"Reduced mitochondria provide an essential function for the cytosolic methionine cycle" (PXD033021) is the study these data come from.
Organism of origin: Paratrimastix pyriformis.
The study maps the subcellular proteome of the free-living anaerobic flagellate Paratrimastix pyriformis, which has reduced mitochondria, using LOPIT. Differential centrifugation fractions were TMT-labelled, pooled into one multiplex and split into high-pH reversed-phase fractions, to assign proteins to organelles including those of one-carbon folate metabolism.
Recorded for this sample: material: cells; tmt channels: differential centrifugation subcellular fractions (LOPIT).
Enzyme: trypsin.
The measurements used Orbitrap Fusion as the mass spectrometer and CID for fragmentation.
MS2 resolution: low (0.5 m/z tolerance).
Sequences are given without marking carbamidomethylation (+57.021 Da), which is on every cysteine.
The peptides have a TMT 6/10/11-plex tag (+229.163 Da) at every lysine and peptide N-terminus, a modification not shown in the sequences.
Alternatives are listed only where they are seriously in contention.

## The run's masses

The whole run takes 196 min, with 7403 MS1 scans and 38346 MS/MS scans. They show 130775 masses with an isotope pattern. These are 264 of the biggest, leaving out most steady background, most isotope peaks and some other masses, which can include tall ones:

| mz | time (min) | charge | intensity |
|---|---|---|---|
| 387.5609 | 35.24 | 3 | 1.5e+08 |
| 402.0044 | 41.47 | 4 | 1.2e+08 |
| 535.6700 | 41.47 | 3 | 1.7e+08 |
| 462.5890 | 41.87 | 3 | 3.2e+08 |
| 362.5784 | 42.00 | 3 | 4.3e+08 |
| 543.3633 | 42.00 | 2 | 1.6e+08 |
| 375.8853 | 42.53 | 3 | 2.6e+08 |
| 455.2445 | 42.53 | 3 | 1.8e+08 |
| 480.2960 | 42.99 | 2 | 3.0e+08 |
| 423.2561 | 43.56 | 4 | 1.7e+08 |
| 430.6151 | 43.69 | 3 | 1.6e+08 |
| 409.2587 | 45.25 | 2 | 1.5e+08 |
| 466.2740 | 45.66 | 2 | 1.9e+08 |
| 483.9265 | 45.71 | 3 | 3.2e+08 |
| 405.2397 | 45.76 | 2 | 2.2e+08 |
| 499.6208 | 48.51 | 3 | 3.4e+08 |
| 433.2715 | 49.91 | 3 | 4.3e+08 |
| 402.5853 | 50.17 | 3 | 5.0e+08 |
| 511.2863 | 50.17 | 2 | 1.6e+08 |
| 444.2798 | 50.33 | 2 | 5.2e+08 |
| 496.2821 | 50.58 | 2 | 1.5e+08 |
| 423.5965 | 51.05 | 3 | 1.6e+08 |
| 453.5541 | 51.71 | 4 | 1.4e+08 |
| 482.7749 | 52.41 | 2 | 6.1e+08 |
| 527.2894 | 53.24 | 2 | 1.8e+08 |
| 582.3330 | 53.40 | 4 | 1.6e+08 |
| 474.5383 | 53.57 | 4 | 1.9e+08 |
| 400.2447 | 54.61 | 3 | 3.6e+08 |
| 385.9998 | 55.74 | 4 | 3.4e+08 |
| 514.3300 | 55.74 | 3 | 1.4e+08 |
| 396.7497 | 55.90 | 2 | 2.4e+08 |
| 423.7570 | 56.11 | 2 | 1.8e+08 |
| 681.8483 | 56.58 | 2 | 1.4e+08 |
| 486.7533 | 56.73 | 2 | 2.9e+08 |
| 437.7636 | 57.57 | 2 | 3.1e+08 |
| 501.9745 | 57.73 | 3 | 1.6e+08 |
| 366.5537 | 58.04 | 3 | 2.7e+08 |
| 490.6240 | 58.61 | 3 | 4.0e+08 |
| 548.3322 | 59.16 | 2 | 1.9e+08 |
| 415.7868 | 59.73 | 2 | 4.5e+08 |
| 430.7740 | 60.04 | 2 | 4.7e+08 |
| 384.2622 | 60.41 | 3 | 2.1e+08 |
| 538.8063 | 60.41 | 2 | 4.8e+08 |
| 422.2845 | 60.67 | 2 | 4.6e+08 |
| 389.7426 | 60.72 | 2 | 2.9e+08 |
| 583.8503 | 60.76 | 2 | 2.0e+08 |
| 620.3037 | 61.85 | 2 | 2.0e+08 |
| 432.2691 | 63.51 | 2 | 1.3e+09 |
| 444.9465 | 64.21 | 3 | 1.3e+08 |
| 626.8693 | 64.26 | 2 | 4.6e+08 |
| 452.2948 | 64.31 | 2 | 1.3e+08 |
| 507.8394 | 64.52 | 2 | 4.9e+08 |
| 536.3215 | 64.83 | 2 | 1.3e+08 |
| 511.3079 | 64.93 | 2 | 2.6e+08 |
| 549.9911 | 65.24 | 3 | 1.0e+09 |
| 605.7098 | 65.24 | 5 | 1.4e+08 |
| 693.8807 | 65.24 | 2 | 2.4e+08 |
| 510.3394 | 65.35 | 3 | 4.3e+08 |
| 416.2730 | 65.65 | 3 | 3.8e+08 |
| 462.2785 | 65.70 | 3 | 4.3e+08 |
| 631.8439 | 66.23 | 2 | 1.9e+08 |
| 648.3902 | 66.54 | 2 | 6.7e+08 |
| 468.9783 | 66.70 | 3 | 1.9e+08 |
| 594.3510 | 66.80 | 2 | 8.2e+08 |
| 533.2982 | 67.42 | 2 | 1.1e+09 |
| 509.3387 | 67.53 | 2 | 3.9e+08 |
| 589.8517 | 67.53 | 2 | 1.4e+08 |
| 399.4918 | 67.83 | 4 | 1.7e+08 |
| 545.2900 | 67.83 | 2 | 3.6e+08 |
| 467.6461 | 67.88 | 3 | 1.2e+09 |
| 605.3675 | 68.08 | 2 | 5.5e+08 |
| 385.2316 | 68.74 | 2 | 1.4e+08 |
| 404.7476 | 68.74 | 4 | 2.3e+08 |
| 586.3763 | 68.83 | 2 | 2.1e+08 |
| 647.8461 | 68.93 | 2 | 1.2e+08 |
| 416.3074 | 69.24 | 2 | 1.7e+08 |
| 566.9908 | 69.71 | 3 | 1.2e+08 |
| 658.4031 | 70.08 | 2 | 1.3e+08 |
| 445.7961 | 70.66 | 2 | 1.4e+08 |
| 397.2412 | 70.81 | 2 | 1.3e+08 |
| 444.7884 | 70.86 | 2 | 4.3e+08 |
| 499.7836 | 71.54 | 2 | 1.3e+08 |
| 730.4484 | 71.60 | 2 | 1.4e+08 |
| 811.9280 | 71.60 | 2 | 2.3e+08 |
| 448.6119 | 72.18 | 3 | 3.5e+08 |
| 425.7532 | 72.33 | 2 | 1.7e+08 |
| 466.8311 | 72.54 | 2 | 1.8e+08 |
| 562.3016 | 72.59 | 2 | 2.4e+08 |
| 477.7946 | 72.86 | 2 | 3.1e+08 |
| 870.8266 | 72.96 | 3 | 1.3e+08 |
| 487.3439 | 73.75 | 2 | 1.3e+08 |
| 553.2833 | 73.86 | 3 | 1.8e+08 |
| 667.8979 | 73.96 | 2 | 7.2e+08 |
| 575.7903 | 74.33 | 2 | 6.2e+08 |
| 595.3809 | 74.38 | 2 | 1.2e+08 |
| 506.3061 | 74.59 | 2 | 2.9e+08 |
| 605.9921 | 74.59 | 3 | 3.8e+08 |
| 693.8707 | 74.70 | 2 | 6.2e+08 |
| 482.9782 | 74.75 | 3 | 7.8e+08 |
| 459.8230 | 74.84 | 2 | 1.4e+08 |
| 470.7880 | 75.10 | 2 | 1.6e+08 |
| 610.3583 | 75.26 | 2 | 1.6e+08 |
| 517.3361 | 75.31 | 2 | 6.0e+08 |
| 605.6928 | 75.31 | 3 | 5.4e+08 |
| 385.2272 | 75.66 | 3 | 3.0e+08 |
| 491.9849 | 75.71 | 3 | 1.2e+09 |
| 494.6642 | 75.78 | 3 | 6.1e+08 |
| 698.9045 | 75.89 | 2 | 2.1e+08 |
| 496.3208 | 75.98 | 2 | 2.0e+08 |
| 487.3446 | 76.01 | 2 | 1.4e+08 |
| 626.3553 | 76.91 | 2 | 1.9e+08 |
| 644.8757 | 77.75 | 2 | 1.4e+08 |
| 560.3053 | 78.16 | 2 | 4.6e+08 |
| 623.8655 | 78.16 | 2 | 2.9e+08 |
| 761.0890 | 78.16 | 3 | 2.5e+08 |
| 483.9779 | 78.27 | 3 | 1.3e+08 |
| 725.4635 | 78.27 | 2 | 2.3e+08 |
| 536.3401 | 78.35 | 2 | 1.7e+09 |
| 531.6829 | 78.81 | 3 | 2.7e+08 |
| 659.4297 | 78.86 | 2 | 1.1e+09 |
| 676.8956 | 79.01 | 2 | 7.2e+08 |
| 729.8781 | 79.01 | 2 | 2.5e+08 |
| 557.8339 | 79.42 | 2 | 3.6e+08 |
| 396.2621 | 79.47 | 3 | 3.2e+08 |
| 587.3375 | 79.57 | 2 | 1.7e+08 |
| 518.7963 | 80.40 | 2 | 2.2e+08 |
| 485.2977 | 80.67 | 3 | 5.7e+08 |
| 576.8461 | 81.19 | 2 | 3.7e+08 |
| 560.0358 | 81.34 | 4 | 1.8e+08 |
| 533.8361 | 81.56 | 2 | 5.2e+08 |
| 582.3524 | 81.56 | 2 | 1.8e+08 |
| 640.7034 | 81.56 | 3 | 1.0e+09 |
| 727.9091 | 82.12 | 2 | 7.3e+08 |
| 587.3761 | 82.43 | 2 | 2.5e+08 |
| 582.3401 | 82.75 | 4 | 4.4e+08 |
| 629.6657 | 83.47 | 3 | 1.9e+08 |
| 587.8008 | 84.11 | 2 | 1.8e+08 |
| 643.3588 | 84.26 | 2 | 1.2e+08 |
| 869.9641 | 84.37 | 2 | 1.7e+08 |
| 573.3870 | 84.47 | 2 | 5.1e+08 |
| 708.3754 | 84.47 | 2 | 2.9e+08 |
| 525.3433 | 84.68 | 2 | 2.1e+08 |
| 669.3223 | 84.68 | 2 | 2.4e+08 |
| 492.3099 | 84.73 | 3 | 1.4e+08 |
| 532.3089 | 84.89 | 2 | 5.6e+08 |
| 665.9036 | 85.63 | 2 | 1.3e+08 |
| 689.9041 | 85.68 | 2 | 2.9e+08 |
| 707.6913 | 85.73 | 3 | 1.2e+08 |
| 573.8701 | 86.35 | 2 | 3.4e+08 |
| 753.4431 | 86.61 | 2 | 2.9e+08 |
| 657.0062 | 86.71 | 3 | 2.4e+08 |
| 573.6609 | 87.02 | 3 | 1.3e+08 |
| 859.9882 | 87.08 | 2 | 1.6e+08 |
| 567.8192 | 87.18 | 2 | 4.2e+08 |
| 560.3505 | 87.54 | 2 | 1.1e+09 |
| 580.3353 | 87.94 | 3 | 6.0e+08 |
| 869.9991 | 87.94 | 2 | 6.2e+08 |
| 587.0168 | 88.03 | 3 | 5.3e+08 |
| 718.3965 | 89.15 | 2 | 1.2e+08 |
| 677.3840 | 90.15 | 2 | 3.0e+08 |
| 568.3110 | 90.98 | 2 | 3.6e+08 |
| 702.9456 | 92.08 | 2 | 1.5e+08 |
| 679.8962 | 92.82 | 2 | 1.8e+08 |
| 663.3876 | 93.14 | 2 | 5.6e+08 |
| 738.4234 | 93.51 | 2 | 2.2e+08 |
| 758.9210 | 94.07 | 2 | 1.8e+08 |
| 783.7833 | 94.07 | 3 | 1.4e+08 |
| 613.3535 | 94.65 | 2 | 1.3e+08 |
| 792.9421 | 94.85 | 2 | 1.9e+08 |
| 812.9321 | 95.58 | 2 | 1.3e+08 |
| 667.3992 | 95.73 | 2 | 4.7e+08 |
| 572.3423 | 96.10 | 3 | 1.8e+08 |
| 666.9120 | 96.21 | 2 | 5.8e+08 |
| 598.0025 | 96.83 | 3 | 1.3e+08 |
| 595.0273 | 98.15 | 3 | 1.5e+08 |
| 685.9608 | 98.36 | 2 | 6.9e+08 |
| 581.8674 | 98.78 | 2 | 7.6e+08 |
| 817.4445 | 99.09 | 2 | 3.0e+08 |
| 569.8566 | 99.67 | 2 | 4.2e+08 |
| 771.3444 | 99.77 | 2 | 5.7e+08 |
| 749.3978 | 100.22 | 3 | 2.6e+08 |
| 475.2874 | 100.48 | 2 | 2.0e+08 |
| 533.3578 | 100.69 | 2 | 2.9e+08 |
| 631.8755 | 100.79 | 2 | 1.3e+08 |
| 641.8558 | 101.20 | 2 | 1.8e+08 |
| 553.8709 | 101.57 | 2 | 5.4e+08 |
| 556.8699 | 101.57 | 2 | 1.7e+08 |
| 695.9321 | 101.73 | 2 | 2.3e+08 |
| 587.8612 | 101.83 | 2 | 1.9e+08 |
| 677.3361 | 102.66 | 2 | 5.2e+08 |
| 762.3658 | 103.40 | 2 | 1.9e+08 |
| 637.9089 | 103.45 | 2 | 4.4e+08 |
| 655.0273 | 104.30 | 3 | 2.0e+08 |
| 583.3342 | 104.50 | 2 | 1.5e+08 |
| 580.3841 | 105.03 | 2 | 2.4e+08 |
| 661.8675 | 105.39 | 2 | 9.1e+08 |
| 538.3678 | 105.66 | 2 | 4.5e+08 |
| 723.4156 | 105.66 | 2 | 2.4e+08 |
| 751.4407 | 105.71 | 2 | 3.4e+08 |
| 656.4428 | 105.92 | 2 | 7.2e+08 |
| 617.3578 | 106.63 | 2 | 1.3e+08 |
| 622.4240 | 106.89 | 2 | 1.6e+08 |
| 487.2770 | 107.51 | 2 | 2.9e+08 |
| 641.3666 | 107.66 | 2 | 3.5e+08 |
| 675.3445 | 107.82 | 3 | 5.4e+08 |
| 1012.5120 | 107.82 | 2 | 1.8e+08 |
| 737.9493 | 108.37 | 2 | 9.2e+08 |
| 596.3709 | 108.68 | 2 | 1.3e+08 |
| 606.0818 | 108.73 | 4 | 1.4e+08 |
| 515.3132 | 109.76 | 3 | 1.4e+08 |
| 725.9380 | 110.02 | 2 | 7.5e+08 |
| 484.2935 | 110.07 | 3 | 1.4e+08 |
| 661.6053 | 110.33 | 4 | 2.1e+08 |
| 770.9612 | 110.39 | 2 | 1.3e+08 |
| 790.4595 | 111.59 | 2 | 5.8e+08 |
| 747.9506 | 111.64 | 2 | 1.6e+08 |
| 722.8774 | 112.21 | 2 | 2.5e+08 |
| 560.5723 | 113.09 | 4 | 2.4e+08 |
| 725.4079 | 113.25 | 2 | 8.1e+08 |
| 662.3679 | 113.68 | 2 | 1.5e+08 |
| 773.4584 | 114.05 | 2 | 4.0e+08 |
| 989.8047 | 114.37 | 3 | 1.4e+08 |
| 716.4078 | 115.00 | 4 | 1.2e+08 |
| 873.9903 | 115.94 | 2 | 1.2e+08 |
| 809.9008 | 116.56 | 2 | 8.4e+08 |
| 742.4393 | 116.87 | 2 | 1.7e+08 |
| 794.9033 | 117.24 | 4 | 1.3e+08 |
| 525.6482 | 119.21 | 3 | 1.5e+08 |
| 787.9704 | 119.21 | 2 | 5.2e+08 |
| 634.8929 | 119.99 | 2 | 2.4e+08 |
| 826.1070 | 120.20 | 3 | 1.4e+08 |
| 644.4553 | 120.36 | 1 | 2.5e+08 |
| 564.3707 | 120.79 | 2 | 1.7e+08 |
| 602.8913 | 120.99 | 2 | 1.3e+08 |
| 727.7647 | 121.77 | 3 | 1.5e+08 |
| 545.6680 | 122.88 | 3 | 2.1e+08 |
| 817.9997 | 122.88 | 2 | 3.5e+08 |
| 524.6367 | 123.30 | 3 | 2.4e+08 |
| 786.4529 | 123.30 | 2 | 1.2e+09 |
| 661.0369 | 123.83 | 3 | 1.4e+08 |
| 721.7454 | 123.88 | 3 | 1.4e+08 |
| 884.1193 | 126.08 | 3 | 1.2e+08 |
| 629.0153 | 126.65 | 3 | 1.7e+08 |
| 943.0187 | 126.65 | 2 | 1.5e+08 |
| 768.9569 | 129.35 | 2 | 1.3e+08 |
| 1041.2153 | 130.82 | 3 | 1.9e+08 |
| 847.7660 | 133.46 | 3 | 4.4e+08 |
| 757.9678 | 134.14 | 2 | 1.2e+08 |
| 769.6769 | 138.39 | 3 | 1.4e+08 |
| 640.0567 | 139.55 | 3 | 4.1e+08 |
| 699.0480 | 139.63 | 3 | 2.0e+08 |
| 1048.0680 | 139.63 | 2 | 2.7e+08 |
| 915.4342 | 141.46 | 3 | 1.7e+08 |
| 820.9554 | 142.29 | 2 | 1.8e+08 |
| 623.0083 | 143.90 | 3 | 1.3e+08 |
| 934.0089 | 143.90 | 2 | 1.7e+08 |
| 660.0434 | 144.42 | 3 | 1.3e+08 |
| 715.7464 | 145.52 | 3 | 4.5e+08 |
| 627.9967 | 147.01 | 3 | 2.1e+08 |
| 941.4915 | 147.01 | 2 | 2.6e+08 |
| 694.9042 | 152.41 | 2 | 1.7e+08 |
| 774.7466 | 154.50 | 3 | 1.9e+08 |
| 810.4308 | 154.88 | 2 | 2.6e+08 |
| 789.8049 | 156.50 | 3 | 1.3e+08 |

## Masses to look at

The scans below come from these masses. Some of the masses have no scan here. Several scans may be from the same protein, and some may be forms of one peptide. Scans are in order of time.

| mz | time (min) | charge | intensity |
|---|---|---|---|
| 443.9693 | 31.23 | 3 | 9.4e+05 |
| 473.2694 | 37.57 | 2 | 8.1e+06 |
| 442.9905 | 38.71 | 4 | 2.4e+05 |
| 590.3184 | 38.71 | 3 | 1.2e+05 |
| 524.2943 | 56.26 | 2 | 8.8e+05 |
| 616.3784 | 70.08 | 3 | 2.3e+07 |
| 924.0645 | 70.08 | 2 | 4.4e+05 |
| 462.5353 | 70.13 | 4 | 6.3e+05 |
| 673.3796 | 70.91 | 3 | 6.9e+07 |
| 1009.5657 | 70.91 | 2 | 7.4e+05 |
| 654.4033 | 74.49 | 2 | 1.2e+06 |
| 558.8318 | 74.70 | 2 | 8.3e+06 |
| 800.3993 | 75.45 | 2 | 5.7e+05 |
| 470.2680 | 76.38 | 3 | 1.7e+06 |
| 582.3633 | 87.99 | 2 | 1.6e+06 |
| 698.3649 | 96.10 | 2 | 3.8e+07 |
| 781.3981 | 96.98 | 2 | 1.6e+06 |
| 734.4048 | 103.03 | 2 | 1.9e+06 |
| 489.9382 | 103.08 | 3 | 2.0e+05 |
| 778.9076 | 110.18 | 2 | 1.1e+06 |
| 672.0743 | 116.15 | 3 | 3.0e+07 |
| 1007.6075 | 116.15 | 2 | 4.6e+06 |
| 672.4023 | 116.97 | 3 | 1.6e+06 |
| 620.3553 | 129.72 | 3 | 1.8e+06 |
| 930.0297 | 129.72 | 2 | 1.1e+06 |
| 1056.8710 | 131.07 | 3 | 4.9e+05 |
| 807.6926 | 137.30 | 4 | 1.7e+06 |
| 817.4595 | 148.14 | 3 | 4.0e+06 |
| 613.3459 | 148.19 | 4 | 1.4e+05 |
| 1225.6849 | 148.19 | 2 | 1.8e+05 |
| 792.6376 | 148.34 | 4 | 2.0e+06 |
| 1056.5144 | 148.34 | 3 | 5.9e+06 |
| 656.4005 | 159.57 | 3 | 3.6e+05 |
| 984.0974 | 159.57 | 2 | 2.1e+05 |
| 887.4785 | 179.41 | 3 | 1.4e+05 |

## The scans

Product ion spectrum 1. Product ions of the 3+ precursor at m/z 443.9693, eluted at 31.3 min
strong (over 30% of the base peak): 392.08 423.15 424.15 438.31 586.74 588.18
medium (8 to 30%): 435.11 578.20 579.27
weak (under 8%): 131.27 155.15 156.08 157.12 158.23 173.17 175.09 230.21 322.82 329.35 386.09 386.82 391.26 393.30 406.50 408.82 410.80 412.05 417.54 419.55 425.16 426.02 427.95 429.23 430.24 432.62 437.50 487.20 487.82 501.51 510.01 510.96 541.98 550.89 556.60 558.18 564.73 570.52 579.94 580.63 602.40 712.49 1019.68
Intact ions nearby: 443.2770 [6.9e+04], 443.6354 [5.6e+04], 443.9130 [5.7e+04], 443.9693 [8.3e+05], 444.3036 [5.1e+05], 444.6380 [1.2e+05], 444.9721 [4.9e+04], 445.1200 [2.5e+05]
Interpreted peaks: no assignments
Ranked matches: no confident match

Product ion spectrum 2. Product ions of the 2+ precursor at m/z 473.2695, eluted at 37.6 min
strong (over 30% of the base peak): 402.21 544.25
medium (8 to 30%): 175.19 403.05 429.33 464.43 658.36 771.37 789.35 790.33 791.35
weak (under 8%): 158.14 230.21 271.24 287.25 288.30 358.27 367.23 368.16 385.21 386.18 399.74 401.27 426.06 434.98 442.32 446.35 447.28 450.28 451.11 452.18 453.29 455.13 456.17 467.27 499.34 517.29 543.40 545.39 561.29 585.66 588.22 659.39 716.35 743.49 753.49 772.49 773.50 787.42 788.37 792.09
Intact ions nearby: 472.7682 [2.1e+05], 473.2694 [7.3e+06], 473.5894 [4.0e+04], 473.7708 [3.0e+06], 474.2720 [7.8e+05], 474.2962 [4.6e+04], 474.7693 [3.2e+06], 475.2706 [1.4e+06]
Interpreted peaks:
175.19,y1
288.30,y2
402.21,y3
588.22,y5
358.27,b2
429.33,b3
544.25,b4
658.36,b5
771.37,b6
158.14,y1-NH3
385.21,y3-NH3
743.49,a6
464.43,parent-H2O 2+
403.05,y3 M+1
545.39,b4 M+1
772.49,b6 M+1
Ranked matches:
1. GAADNLR | 99%
Protein: serine--tRNA ligase (PAPYR_8621, A0ABQ8UAB9)

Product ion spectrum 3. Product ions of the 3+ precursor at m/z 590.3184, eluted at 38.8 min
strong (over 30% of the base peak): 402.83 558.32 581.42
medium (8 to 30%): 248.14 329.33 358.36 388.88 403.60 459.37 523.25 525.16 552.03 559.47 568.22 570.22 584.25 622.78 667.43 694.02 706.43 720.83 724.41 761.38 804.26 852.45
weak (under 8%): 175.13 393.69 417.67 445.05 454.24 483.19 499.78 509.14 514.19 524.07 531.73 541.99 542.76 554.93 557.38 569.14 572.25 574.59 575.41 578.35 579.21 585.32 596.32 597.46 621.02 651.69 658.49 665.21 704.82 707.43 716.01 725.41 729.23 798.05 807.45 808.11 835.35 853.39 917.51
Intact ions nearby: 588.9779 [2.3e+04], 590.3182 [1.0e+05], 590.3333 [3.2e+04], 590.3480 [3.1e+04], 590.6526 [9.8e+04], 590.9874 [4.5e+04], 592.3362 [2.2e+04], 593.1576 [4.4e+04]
Interpreted peaks:
175.13,y1
454.24,y4
525.16,y5
596.32,y6
724.41,y7
852.45,y8
552.03,y10 2+
706.43,y13 2+
358.36,b1
667.43,b4
804.26,b5
402.83,b5 2+
917.51,b6
459.37,b6 2+
523.25,b7 2+
622.78,b9 2+
694.02,b11 2+
798.05,b13 2+
725.41,y7 M+1
853.39,y8 M+1
Ranked matches:
1. QPPDHIQQAAAAHR | 99%
Protein: TBC1 domain family member 20 (PAPYR_8965, A0ABQ8UF34)

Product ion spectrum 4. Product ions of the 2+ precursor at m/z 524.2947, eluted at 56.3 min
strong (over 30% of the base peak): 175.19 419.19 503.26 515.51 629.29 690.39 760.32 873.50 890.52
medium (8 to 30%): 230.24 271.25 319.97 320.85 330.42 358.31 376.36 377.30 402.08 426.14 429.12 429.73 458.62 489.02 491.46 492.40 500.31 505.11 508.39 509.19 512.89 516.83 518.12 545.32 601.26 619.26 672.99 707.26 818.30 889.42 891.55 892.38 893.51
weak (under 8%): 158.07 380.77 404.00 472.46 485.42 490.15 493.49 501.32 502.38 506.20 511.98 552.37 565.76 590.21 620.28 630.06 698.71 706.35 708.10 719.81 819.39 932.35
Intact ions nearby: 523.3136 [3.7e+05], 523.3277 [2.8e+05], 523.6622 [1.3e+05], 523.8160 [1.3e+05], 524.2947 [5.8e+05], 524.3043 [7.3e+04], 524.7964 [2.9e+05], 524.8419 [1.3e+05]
Interpreted peaks:
175.19,y1
419.19,y3
619.26,y5
690.39,y6
358.31,b1
429.12,b2
500.31,b3
629.29,b4
760.32,b5
873.50,b6
158.07,y1-NH3
271.25,y2-NH3
330.42,a1
472.46,a3
601.26,y5-H2O or a4
515.51,parent-H2O 2+
501.32,b3 M+1
620.28,y5 M+1
Ranked matches:
1. QAAEMLR | 99%
Protein: Uncharacterized protein (PAPYR_11747, A0ABQ8U8M4)

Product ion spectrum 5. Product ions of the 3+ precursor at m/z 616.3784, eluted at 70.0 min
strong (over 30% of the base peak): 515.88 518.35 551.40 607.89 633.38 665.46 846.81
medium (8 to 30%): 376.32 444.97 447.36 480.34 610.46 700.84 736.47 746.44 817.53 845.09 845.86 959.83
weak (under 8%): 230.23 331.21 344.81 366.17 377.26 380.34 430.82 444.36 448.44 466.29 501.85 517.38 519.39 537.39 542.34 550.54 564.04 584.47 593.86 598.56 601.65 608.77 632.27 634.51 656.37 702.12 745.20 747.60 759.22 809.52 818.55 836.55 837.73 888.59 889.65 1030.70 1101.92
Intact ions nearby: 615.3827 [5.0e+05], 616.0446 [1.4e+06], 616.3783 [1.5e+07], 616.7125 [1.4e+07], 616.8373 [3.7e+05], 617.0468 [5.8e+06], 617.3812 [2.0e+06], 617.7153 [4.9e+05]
Interpreted peaks:
376.32,y1
447.36,y2
518.35,y3
633.38,y4
746.44,y5
817.53,y6
759.22,y11 2+
331.21,b1
380.34,b3 2+
1030.70,b6
515.88,b6 2+
551.40,b7 2+
607.89,b8 2+
665.46,b9 2+
700.84,b10 2+
736.47,b11 2+
444.97,y7 2+ or b4 2+
480.34,y8 2+ or b5 2+
610.46,parent-H2O 3+
377.26,y1 M+1
448.44,y2 M+1
519.39,y3 M+1
634.51,y4 M+1
747.60,y5 M+1
818.55,y6 M+1
Ranked matches:
1. TKAEAAAIDAAK | 99%
Protein: serine--tRNA ligase (PAPYR_8621, A0ABQ8UAB9)

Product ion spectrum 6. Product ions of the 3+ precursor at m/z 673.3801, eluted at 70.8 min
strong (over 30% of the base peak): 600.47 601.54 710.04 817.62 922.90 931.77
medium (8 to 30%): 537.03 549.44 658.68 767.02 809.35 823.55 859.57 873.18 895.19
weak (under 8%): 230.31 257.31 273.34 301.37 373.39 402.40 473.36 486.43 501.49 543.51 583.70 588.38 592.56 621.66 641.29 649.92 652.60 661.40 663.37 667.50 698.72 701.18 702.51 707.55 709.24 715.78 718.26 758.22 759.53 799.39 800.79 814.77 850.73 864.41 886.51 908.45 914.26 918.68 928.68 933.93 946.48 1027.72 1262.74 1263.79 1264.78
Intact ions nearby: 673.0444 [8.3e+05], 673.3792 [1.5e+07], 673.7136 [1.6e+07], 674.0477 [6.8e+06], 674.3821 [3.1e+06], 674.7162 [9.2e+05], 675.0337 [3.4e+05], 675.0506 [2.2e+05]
Interpreted peaks:
600.47,y5
537.03,y7 2+
601.54,y8 2+
658.68,y9 2+
759.53,y11 2+
809.35,y12 2+
859.57,y13 2+
301.37,b1
402.40,b2
501.49,b3
588.38,b4
817.62,b6
946.48,b7
652.60,b8 2+
710.04,b9 2+
767.02,b10 2+
823.55,b11 2+
873.18,b12 2+
922.90,b13 2+
592.56,y8-H2O 2+
850.73,y13-H2O 2+
701.18,b9-H2O 2+
814.77,b11-H2O 2+
Ranked matches:
1. ATVSNDEKDNLVVR | 99%
Protein: serine--tRNA ligase (PAPYR_8621, A0ABQ8UAB9)

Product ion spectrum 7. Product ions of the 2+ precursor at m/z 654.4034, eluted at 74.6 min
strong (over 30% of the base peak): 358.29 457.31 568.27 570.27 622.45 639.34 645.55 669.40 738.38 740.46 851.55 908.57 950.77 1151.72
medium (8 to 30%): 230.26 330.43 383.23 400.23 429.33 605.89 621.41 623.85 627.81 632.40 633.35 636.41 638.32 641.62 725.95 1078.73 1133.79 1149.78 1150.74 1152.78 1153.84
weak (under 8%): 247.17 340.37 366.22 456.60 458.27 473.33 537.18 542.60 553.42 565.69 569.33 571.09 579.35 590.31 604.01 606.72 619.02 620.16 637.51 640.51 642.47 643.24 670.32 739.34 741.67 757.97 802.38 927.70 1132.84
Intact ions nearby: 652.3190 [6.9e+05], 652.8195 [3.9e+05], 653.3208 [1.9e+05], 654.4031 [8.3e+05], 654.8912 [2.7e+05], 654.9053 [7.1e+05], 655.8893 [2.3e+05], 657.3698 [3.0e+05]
Interpreted peaks:
400.23,y4
568.27,y6
639.34,y7
738.38,y8
851.55,y9
358.29,b1
457.31,b2
570.27,b3
669.40,b4
740.46,b5
908.57,b7
1133.79,b10
383.23,y4-NH3
553.42,b3-NH3
429.33,a2
645.55,parent-H2O 2+
458.27,b2 M+1
569.33,y6 M+1
571.09,b3 M+1
640.51,y7 M+1
670.32,b4 M+1
739.34,y8 M+1
Ranked matches:
1. QVLVAPAPGAR | 99%
Protein: peptidylprolyl isomerase (PAPYR_5019, A0ABQ8UNS6)

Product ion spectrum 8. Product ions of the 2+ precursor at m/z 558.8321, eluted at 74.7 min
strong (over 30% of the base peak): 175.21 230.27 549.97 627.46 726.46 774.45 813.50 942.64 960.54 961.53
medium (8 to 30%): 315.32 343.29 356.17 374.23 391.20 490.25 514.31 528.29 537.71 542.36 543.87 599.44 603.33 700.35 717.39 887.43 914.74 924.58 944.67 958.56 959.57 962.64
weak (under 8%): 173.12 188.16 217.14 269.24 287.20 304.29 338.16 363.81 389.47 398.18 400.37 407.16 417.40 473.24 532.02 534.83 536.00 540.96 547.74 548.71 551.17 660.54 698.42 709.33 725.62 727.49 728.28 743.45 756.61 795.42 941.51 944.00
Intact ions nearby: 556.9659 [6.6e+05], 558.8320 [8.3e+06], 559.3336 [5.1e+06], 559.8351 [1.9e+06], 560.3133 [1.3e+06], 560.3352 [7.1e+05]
Interpreted peaks:
175.21,y1
304.29,y2
391.20,y3
490.25,y4
603.33,y5
717.39,y6
774.45,y7
343.29,b1
400.37,b2
514.31,b3
627.46,b4
726.46,b5
813.50,b6
942.64,b7
287.20,y2-NH3
374.23,y3-NH3
473.24,y4-NH3
700.35,y6-NH3
924.58,b7-H2O
315.32,a1
599.44,a4
549.97,parent-H2O 2+
727.49,b5 M+1
Ranked matches:
1. IGNIVSER | 99%
Protein: serine--tRNA ligase (PAPYR_8621, A0ABQ8UAB9)

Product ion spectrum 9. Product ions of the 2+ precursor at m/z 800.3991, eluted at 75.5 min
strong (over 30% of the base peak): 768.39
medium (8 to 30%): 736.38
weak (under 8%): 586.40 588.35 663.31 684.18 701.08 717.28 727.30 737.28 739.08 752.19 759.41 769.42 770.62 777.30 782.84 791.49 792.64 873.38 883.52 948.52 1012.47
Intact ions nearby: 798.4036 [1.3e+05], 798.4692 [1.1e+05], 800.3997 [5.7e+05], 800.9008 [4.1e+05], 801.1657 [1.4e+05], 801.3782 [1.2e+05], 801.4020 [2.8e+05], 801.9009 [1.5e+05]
Interpreted peaks:
1012.47,y7
588.35,b3
717.28,b4
791.49,parent-H2O 2+
Ranked matches:
1. GWDEGVM[Oxidation]GM[Oxidation]K | 90%
Protein: peptidylprolyl isomerase (PAPYR_5019, A0ABQ8UNS6)

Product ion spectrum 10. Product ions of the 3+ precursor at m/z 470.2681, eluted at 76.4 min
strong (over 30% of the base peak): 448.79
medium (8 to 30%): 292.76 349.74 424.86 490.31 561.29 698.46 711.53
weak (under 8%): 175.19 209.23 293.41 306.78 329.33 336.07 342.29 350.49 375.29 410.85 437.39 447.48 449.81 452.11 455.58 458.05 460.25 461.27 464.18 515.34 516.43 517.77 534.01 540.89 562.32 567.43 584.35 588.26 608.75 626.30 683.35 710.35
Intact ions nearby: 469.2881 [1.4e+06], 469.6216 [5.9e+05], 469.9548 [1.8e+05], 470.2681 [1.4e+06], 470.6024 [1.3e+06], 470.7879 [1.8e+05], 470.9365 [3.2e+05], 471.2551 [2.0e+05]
Interpreted peaks:
375.29,y3
490.31,y4
561.29,y5
698.46,y6
349.74,y6 2+
329.33,b1
515.34,b2
711.53,b4
424.86,b5 2+
460.25,b6 2+
517.77,b7 2+
516.43,b2 M+1
562.32,y5 M+1
Ranked matches:
1. VWPVHADVTR | 99%
Protein: WD-40 repeat protein (PAPYR_7682, A0ABQ8UCF2)

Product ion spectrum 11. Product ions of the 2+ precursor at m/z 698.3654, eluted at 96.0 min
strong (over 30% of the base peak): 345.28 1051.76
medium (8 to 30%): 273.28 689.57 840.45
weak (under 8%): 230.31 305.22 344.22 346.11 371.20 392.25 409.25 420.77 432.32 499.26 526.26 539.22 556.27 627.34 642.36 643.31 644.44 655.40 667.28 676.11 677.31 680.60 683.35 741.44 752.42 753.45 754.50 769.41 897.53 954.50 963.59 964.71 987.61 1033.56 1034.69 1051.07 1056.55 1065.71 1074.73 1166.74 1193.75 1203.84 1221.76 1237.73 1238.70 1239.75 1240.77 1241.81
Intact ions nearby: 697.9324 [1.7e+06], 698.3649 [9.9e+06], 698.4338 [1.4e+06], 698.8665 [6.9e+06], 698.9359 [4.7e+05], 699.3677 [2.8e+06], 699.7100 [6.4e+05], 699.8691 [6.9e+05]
Interpreted peaks:
556.27,y4
655.40,y5
769.41,y6
1051.76,y9
345.28,b1
627.34,b4
741.44,b5
840.45,b6
987.61,b7
1074.73,b8
1221.76,b9
539.22,y4-NH3
1034.69,y9-NH3
1056.55,b8-H2O
1203.84,b9-H2O
689.57,parent-H2O 2+
Ranked matches:
1. DPGQNVFSFR | 99%
Protein: peptidylprolyl isomerase (PAPYR_5019, A0ABQ8UNS6)

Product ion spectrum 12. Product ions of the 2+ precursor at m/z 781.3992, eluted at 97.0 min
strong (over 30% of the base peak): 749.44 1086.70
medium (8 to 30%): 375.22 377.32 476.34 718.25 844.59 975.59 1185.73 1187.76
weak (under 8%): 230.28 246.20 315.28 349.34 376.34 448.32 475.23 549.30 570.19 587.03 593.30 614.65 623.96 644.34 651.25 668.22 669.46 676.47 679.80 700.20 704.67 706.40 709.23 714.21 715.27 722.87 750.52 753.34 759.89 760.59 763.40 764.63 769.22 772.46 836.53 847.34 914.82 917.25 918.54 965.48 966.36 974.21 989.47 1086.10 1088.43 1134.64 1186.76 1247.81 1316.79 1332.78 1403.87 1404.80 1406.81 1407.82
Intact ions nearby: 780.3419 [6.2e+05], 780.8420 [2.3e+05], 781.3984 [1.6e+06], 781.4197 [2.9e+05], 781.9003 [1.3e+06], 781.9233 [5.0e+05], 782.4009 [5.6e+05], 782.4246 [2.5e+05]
Interpreted peaks:
246.20,y2
375.22,y3
718.25,y6
918.54,y8
989.47,y9
1086.70,y10
1185.73,y11
377.32,b1
476.34,b2
644.34,b4
844.59,b6
975.59,b7
1187.76,b9
1316.79,b10
349.34,a1
448.32,a2
772.46,parent-H2O 2+
1186.76,y11 M+1
Ranked matches:
1. FVPAAEMPDEAR | 99%
Protein: WD-40 repeat protein (PAPYR_7682, A0ABQ8UCF2)

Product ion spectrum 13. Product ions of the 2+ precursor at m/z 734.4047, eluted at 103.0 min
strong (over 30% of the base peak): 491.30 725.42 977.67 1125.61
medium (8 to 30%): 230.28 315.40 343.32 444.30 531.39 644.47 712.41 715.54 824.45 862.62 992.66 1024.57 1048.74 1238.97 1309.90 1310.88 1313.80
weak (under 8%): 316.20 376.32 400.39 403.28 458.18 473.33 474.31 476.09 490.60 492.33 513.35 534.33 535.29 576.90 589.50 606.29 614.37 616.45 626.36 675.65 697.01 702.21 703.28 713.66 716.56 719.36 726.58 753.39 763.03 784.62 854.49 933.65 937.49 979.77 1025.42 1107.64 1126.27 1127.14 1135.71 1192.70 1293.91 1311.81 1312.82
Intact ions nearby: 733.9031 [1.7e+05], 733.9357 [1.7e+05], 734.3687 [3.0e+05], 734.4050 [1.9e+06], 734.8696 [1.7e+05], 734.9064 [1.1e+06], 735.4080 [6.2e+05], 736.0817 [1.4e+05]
Interpreted peaks:
491.30,y5
606.29,y6
753.39,y7
824.45,y8
937.49,y9
1024.57,y10
1125.61,y11
343.32,b1
444.30,b2
531.39,b3
644.47,b4
715.54,b5
862.62,b6
977.67,b7
1048.74,b8
1135.71,b9
1192.70,b10
403.28,y4-NH3
473.33,y5-H2O
513.35,b3-H2O
315.40,a1
616.45,a4
725.42,parent-H2O 2+
492.33,y5 M+1
716.56,b5 M+1
1025.42,y10 M+1
Ranked matches:
1. ITSLAFDASGTR | 99%
Protein: WD-40 repeat protein (PAPYR_7682, A0ABQ8UCF2)

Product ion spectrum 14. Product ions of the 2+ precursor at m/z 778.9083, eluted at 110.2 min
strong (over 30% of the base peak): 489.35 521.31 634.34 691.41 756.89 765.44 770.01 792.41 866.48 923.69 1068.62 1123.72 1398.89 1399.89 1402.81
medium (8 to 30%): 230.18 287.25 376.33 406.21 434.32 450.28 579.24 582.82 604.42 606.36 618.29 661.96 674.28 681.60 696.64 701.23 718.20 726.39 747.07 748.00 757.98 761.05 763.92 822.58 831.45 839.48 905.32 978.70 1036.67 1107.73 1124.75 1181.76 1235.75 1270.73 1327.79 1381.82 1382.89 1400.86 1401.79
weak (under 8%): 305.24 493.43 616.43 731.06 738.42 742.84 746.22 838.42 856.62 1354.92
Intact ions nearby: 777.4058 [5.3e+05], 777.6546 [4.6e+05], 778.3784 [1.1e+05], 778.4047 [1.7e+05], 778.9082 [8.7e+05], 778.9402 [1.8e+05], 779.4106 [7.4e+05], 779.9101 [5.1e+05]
Interpreted peaks:
450.28,y3
691.41,y6
792.41,y7
1036.67,y9
1123.72,y10
1270.73,y11
287.25,b1
434.32,b2
521.31,b3
765.44,b5
866.48,b6
1107.73,b9
1235.75,b10
1382.89,b11
305.24,y2-NH3
674.28,y6-NH3
406.21,a2
493.43,a3
606.36,a4
838.42,a6
1354.92,a11
634.34,y5 or b4
923.69,y8 or b7
770.01,parent-H2O 2+
1124.75,y10 M+1
Ranked matches:
1. GFSLMTGPSQFR | 99%
Protein: WD-40 repeat protein (PAPYR_7682, A0ABQ8UCF2)

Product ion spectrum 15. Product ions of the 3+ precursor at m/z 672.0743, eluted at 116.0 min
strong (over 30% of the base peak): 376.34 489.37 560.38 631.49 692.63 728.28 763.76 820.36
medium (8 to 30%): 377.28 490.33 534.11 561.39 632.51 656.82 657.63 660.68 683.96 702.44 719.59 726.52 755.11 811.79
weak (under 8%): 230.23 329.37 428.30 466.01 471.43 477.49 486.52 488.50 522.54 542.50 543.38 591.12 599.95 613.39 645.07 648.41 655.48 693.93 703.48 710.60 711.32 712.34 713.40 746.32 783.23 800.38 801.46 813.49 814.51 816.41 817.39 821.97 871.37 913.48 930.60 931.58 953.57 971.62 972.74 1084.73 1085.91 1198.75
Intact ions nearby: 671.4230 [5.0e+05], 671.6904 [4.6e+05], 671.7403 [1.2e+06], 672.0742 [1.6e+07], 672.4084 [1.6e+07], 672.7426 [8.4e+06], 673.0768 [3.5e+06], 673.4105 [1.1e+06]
Interpreted peaks:
376.34,y1
489.37,y2
560.38,y3
631.49,y4
702.44,y5
816.41,y6
930.60,y7
645.07,y11 2+
428.30,b2
655.48,b4
726.52,b5
813.49,b6
971.62,b8
486.52,b8 2+
1084.73,b9
1198.75,b10
599.95,b10 2+
656.82,b11 2+
692.63,b12 2+
728.28,b13 2+
763.76,b14 2+
820.36,b15 2+
913.48,y7-NH3
477.49,b8-H2O 2+
534.11,b9-H2O 2+
591.12,b10-H2O 2+
377.28,y1 M+1
490.33,y2 M+1
561.39,y3 M+1
632.51,y4 M+1
703.48,y5 M+1
814.51,b6 M+1
931.58,y7 M+1
972.74,b8 M+1
1085.91,b9 M+1
Ranked matches:
1. VVNIASGTLNNAAALK | 99%
Protein: serine--tRNA ligase (PAPYR_8621, A0ABQ8UAB9)

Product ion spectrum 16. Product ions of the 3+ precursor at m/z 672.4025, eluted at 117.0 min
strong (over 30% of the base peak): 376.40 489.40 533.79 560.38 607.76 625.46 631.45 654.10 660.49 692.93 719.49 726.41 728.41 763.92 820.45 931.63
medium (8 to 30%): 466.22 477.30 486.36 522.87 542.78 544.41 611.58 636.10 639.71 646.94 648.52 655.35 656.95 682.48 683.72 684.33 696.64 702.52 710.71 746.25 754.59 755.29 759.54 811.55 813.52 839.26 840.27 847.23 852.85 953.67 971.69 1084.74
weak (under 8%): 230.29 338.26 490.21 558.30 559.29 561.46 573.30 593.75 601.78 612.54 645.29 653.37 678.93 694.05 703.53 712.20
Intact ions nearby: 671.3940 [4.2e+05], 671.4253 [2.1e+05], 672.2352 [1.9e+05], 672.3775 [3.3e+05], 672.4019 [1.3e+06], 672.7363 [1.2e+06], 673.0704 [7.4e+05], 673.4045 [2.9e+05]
Against scan 15, the neutral mass is about 0.98 Da heavier. Recurring here: scan 15's b14 2+, b15 2+, y1, y2, y3, y4, y5 and y11 2+.
Interpreted peaks:
376.40,y1
489.40,y2
560.38,y3
631.45,y4
702.52,y5
931.63,y7
466.22,y7 2+
522.87,y8 2+
573.30,y9 2+
601.78,y10 2+
645.29,y11 2+
726.41,b5
813.52,b6
971.69,b8
486.36,b8 2+
1084.74,b9
542.78,b9 2+
692.93,b12 2+
728.41,b13 2+
763.92,b14 2+
820.45,b15 2+
953.67,b8-H2O
477.30,b8-H2O 2+
533.79,b9-H2O 2+
648.52,b11-H2O 2+
719.49,b13-H2O 2+
811.55,b15-H2O 2+
490.21,y2 M+1
561.46,y3 M+1
703.53,y5 M+1
Ranked matches:
1. VVNIASGTLN[Deamidated]NAAALK | 50%
2. VVNIASGTLNN[Deamidated]AAALK | 45%
Too few site-determining ions to place the modification firmly.
Protein: serine--tRNA ligase (PAPYR_8621, A0ABQ8UAB9)

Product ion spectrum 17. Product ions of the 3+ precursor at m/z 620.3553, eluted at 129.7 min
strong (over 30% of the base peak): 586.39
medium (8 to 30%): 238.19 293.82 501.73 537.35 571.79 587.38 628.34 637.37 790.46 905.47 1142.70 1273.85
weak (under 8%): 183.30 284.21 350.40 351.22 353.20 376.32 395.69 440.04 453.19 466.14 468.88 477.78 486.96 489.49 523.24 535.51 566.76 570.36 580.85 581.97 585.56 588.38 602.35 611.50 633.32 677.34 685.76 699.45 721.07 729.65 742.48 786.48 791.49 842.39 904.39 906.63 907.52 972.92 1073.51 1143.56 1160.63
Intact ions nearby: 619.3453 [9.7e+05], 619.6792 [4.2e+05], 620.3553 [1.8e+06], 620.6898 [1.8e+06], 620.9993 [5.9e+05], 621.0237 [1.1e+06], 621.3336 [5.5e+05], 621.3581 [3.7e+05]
Interpreted peaks:
376.32,y1
489.49,y2
586.39,y3
293.82,y3 2+
699.45,y4
350.40,y4 2+
786.48,y5
477.78,y7 2+
535.51,y8 2+
677.34,b3
790.46,b4
905.47,b5
501.73,b6 2+
1073.51,b7
537.35,b7 2+
1160.63,b8
580.85,b8 2+
1273.85,b9
637.37,b9 2+
468.88,y7-H2O 2+
571.79,b8-H2O 2+
628.34,b9-H2O 2+
587.38,y3 M+1
791.49,b4 M+1
906.63,b5 M+1
Ranked matches:
1. NM[Oxidation]WIDPASLPLK | 99%
Protein: serine--tRNA ligase (PAPYR_8621, A0ABQ8UAB9)

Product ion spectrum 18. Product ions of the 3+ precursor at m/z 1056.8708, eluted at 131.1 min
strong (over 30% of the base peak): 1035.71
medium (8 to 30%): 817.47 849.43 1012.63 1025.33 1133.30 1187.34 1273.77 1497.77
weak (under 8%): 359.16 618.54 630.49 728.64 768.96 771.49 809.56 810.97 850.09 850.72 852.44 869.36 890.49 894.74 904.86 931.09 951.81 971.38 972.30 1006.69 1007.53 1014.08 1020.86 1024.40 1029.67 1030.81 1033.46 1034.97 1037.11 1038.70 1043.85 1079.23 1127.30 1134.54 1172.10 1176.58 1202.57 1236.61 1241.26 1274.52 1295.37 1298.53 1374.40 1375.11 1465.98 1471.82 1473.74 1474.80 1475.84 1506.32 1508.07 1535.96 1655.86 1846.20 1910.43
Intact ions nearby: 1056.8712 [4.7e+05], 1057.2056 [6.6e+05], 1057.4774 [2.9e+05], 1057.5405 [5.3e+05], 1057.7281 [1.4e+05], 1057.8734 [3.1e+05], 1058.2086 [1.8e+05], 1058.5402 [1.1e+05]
Interpreted peaks:
817.47,y12 2+
359.16,b1
852.44,b6
1236.61,b10
1535.96,b13
1133.30,b20 2+
1497.77,b24 2+
Ranked matches:
1. EATSM[Oxidation]SAEAILADSTADLIEQEKDR | 90%
Protein: WD-40 repeat protein (PAPYR_7682, A0ABQ8UCF2)

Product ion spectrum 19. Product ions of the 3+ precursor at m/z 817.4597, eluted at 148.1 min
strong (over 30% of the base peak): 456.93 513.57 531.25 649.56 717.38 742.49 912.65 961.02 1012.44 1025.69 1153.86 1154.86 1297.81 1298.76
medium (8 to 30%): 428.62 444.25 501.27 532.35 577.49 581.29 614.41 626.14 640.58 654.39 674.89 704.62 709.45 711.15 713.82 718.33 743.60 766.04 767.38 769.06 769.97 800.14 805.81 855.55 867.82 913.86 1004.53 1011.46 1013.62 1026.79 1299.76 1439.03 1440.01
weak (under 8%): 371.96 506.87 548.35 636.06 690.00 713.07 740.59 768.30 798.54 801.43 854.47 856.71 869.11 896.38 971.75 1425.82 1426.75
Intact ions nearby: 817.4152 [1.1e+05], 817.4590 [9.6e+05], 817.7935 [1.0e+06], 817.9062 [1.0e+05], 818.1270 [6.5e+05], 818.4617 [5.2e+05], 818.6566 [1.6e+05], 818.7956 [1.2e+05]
Interpreted peaks:
444.25,y4
531.25,y5
717.38,y6
1012.44,y9
506.87,y9 2+
1297.81,y12
649.56,y12 2+
1425.82,y13
713.82,y13 2+
501.27,b3
614.41,b4
742.49,b5
371.96,b5 2+
855.55,b6
912.65,b7
456.93,b7 2+
1025.69,b8
513.57,b8 2+
1153.86,b9
577.49,b9 2+
626.14,b10 2+
867.82,b15 2+
961.02,b16 2+
1004.53,b17 2+
548.35,y10-H2O 2+
640.58,y12-H2O 2+
704.62,y13-H2O 2+
711.15,b12-H2O 2+
532.35,y5 M+1
718.33,y6 M+1
743.60,b5 M+1
856.71,b6 M+1
1013.62,y9 M+1
1026.79,b8 M+1
1154.86,b9 M+1
1298.76,y12 M+1
1426.75,y13 M+1
Ranked matches:
1. SALLQLGIQPSTPVVWSPDGR | 99%
Protein: WD-40 repeat protein (PAPYR_7682, A0ABQ8UCF2)

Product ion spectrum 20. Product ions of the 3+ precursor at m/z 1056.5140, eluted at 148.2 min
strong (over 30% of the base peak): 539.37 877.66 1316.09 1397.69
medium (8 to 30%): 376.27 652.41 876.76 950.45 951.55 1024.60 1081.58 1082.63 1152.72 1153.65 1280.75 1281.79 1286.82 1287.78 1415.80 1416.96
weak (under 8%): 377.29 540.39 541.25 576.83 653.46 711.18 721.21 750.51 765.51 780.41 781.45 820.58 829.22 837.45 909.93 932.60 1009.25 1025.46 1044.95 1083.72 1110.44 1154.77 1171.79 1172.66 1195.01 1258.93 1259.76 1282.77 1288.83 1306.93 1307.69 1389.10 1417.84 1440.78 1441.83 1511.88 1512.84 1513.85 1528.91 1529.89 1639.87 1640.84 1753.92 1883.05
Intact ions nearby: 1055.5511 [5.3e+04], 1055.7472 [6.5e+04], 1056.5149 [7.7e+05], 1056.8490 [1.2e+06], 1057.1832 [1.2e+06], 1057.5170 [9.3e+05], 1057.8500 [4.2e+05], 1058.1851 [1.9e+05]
Interpreted peaks:
376.27,y1
539.37,y2
652.41,y3
780.41,y4
1024.60,y6
1171.79,y7
1286.82,y8
1415.80,y9
1528.91,y10
829.22,y11 2+
750.51,b4
837.45,b5
950.45,b6
1081.58,b7
1152.72,b8
1280.75,b9
1440.78,b10
876.76,b13 2+
1397.69,y9-H2O
540.39,y2 M+1
653.46,y3 M+1
781.45,y4 M+1
1025.46,y6 M+1
1082.63,b7 M+1
1172.66,y7 M+1
1287.78,y8 M+1
1529.89,y10 M+1
Ranked matches:
1. FMNQSIMAQCAQLEDFDEQLYK | 99%
Protein: serine--tRNA ligase (PAPYR_8621, A0ABQ8UAB9)

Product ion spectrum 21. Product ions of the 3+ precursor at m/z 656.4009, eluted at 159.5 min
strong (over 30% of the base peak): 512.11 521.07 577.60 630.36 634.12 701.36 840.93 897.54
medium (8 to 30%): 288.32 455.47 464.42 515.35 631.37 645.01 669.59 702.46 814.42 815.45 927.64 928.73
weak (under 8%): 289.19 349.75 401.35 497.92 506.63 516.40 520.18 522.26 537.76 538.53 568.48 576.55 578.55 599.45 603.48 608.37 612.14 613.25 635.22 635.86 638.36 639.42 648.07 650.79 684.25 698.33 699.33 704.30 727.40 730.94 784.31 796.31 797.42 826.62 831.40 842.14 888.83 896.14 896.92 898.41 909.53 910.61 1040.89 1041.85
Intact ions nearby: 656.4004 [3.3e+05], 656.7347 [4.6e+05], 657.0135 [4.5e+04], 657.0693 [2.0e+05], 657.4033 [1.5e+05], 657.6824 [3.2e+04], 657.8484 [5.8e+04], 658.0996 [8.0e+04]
Interpreted peaks:
288.32,y2
401.35,y3
515.35,y4
630.36,y5
701.36,y6
814.42,y7
464.42,y8 2+
599.45,b4
698.33,b5
826.62,b6
577.60,b9 2+
634.12,b10 2+
669.59,b11 2+
840.93,b14 2+
512.11,b8-H2O 2+ or y9-H2O 2+
521.07,y9 2+ or b8 2+
927.64,y8 or b7
516.40,y4 M+1
631.37,y5 M+1
699.33,b5 M+1
702.46,y6 M+1
Ranked matches:
1. QLGAVQTLLLADNLLR | 99%
Protein: peptidylprolyl isomerase (PAPYR_5019, A0ABQ8UNS6)

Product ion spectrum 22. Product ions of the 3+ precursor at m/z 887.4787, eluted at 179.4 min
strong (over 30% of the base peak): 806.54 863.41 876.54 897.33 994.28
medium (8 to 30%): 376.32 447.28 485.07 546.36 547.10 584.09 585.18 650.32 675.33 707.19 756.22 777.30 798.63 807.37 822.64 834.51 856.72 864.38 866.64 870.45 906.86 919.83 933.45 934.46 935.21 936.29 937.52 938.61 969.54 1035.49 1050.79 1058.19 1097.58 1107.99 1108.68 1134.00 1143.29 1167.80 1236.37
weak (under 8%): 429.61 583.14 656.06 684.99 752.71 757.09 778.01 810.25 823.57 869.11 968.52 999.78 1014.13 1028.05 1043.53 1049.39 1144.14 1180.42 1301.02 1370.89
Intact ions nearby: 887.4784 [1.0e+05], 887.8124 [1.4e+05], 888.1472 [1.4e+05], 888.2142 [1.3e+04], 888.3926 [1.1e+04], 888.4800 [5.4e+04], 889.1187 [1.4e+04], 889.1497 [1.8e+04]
Interpreted peaks:
376.32,y1
447.28,y2
546.36,y3
675.33,y4
822.64,y5
968.52,b6
650.32,b9 2+
806.54,b12 2+
863.41,b13 2+
919.83,b14 2+
1058.19,b16 2+
1107.99,b17 2+
1143.29,b18 2+
Ranked matches:
1. FYDSLLQAMAQNINFEVAK | 90%
Protein: peptidylprolyl isomerase (PAPYR_5019, A0ABQ8UNS6)

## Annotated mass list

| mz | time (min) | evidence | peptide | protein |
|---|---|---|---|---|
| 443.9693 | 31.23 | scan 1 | unknown | - |
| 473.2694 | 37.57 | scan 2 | GAADNLR | serine--tRNA ligase (A0ABQ8UAB9) |
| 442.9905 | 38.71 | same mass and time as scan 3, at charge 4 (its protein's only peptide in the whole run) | QPPDHIQQAAAAHR | TBC1 domain family member 20 (A0ABQ8UF34) (rests on one peptide) |
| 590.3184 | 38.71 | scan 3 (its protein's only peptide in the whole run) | QPPDHIQQAAAAHR | TBC1 domain family member 20 (A0ABQ8UF34) (rests on one peptide) |
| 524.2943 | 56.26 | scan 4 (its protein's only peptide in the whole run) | QAAEMLR | Uncharacterized protein (A0ABQ8U8M4) (rests on one peptide) |
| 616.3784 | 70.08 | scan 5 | TKAEAAAIDAAK | serine--tRNA ligase (A0ABQ8UAB9) |
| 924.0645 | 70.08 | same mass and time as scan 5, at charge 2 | TKAEAAAIDAAK | serine--tRNA ligase (A0ABQ8UAB9) |
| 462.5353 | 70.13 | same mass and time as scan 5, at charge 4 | TKAEAAAIDAAK | serine--tRNA ligase (A0ABQ8UAB9) |
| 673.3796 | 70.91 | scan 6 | ATVSNDEKDNLVVR | serine--tRNA ligase (A0ABQ8UAB9) |
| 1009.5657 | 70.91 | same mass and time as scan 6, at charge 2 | ATVSNDEKDNLVVR | serine--tRNA ligase (A0ABQ8UAB9) |
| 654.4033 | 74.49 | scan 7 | QVLVAPAPGAR | peptidylprolyl isomerase (A0ABQ8UNS6) |
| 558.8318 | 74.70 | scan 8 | IGNIVSER | serine--tRNA ligase (A0ABQ8UAB9) |
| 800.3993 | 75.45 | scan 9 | GWDEGVM[Oxidation]GM[Oxidation]K | peptidylprolyl isomerase (A0ABQ8UNS6) |
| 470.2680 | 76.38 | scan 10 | VWPVHADVTR | WD-40 repeat protein (A0ABQ8UCF2) |
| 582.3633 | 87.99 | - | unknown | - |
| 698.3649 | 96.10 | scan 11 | DPGQNVFSFR | peptidylprolyl isomerase (A0ABQ8UNS6) |
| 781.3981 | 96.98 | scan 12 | FVPAAEMPDEAR | WD-40 repeat protein (A0ABQ8UCF2) |
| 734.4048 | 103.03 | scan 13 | ITSLAFDASGTR | WD-40 repeat protein (A0ABQ8UCF2) |
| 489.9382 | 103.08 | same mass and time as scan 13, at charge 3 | ITSLAFDASGTR | WD-40 repeat protein (A0ABQ8UCF2) |
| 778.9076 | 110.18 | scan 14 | GFSLMTGPSQFR | WD-40 repeat protein (A0ABQ8UCF2) |
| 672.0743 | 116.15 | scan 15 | VVNIASGTLNNAAALK | serine--tRNA ligase (A0ABQ8UAB9) |
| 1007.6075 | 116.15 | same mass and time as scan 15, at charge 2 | VVNIASGTLNNAAALK | serine--tRNA ligase (A0ABQ8UAB9) |
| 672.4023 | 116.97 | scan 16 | VVNIASGTLN[Deamidated]NAAALK (site uncertain) | serine--tRNA ligase (A0ABQ8UAB9) |
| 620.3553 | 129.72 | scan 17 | NM[Oxidation]WIDPASLPLK | serine--tRNA ligase (A0ABQ8UAB9) |
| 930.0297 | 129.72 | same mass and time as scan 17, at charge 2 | NM[Oxidation]WIDPASLPLK | serine--tRNA ligase (A0ABQ8UAB9) |
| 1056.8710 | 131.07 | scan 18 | EATSM[Oxidation]SAEAILADSTADLIEQEKDR | WD-40 repeat protein (A0ABQ8UCF2) |
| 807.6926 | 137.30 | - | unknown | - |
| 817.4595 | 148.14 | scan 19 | SALLQLGIQPSTPVVWSPDGR | WD-40 repeat protein (A0ABQ8UCF2) |
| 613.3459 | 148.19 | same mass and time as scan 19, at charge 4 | SALLQLGIQPSTPVVWSPDGR | WD-40 repeat protein (A0ABQ8UCF2) |
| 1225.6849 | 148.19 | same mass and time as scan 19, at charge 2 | SALLQLGIQPSTPVVWSPDGR | WD-40 repeat protein (A0ABQ8UCF2) |
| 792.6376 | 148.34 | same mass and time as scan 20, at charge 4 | FMNQSIMAQCAQLEDFDEQLYK | serine--tRNA ligase (A0ABQ8UAB9) |
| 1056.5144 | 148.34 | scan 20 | FMNQSIMAQCAQLEDFDEQLYK | serine--tRNA ligase (A0ABQ8UAB9) |
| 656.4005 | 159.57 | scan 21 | QLGAVQTLLLADNLLR | peptidylprolyl isomerase (A0ABQ8UNS6) |
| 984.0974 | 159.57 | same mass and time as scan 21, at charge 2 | QLGAVQTLLLADNLLR | peptidylprolyl isomerase (A0ABQ8UNS6) |
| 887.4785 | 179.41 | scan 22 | FYDSLLQAMAQNINFEVAK | peptidylprolyl isomerase (A0ABQ8UNS6) |

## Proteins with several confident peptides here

- Scans 2, 5, 6, 8, 15, 16, 17 and 20: 7 peptides of serine--tRNA ligase (PAPYR_8621, A0ABQ8UAB9). These scans cover residues 69-75, 91-102, 133-154, 229-250, 274-285 and 351-366 of its 519 residues.
- Scans 7, 9, 11, 21 and 22: 5 peptides of peptidylprolyl isomerase (PAPYR_5019, A0ABQ8UNS6). These scans cover residues 188-206, 309-324, 452-462, 489-498 and 507-516 of its 557 residues.
- Scans 10, 12, 13, 14, 18 and 19: 6 peptides of WD-40 repeat protein (PAPYR_7682, A0ABQ8UCF2). These scans cover residues 70-90, 387-411, 535-546, 581-590, 613-624 and 874-885 of its 973 residues.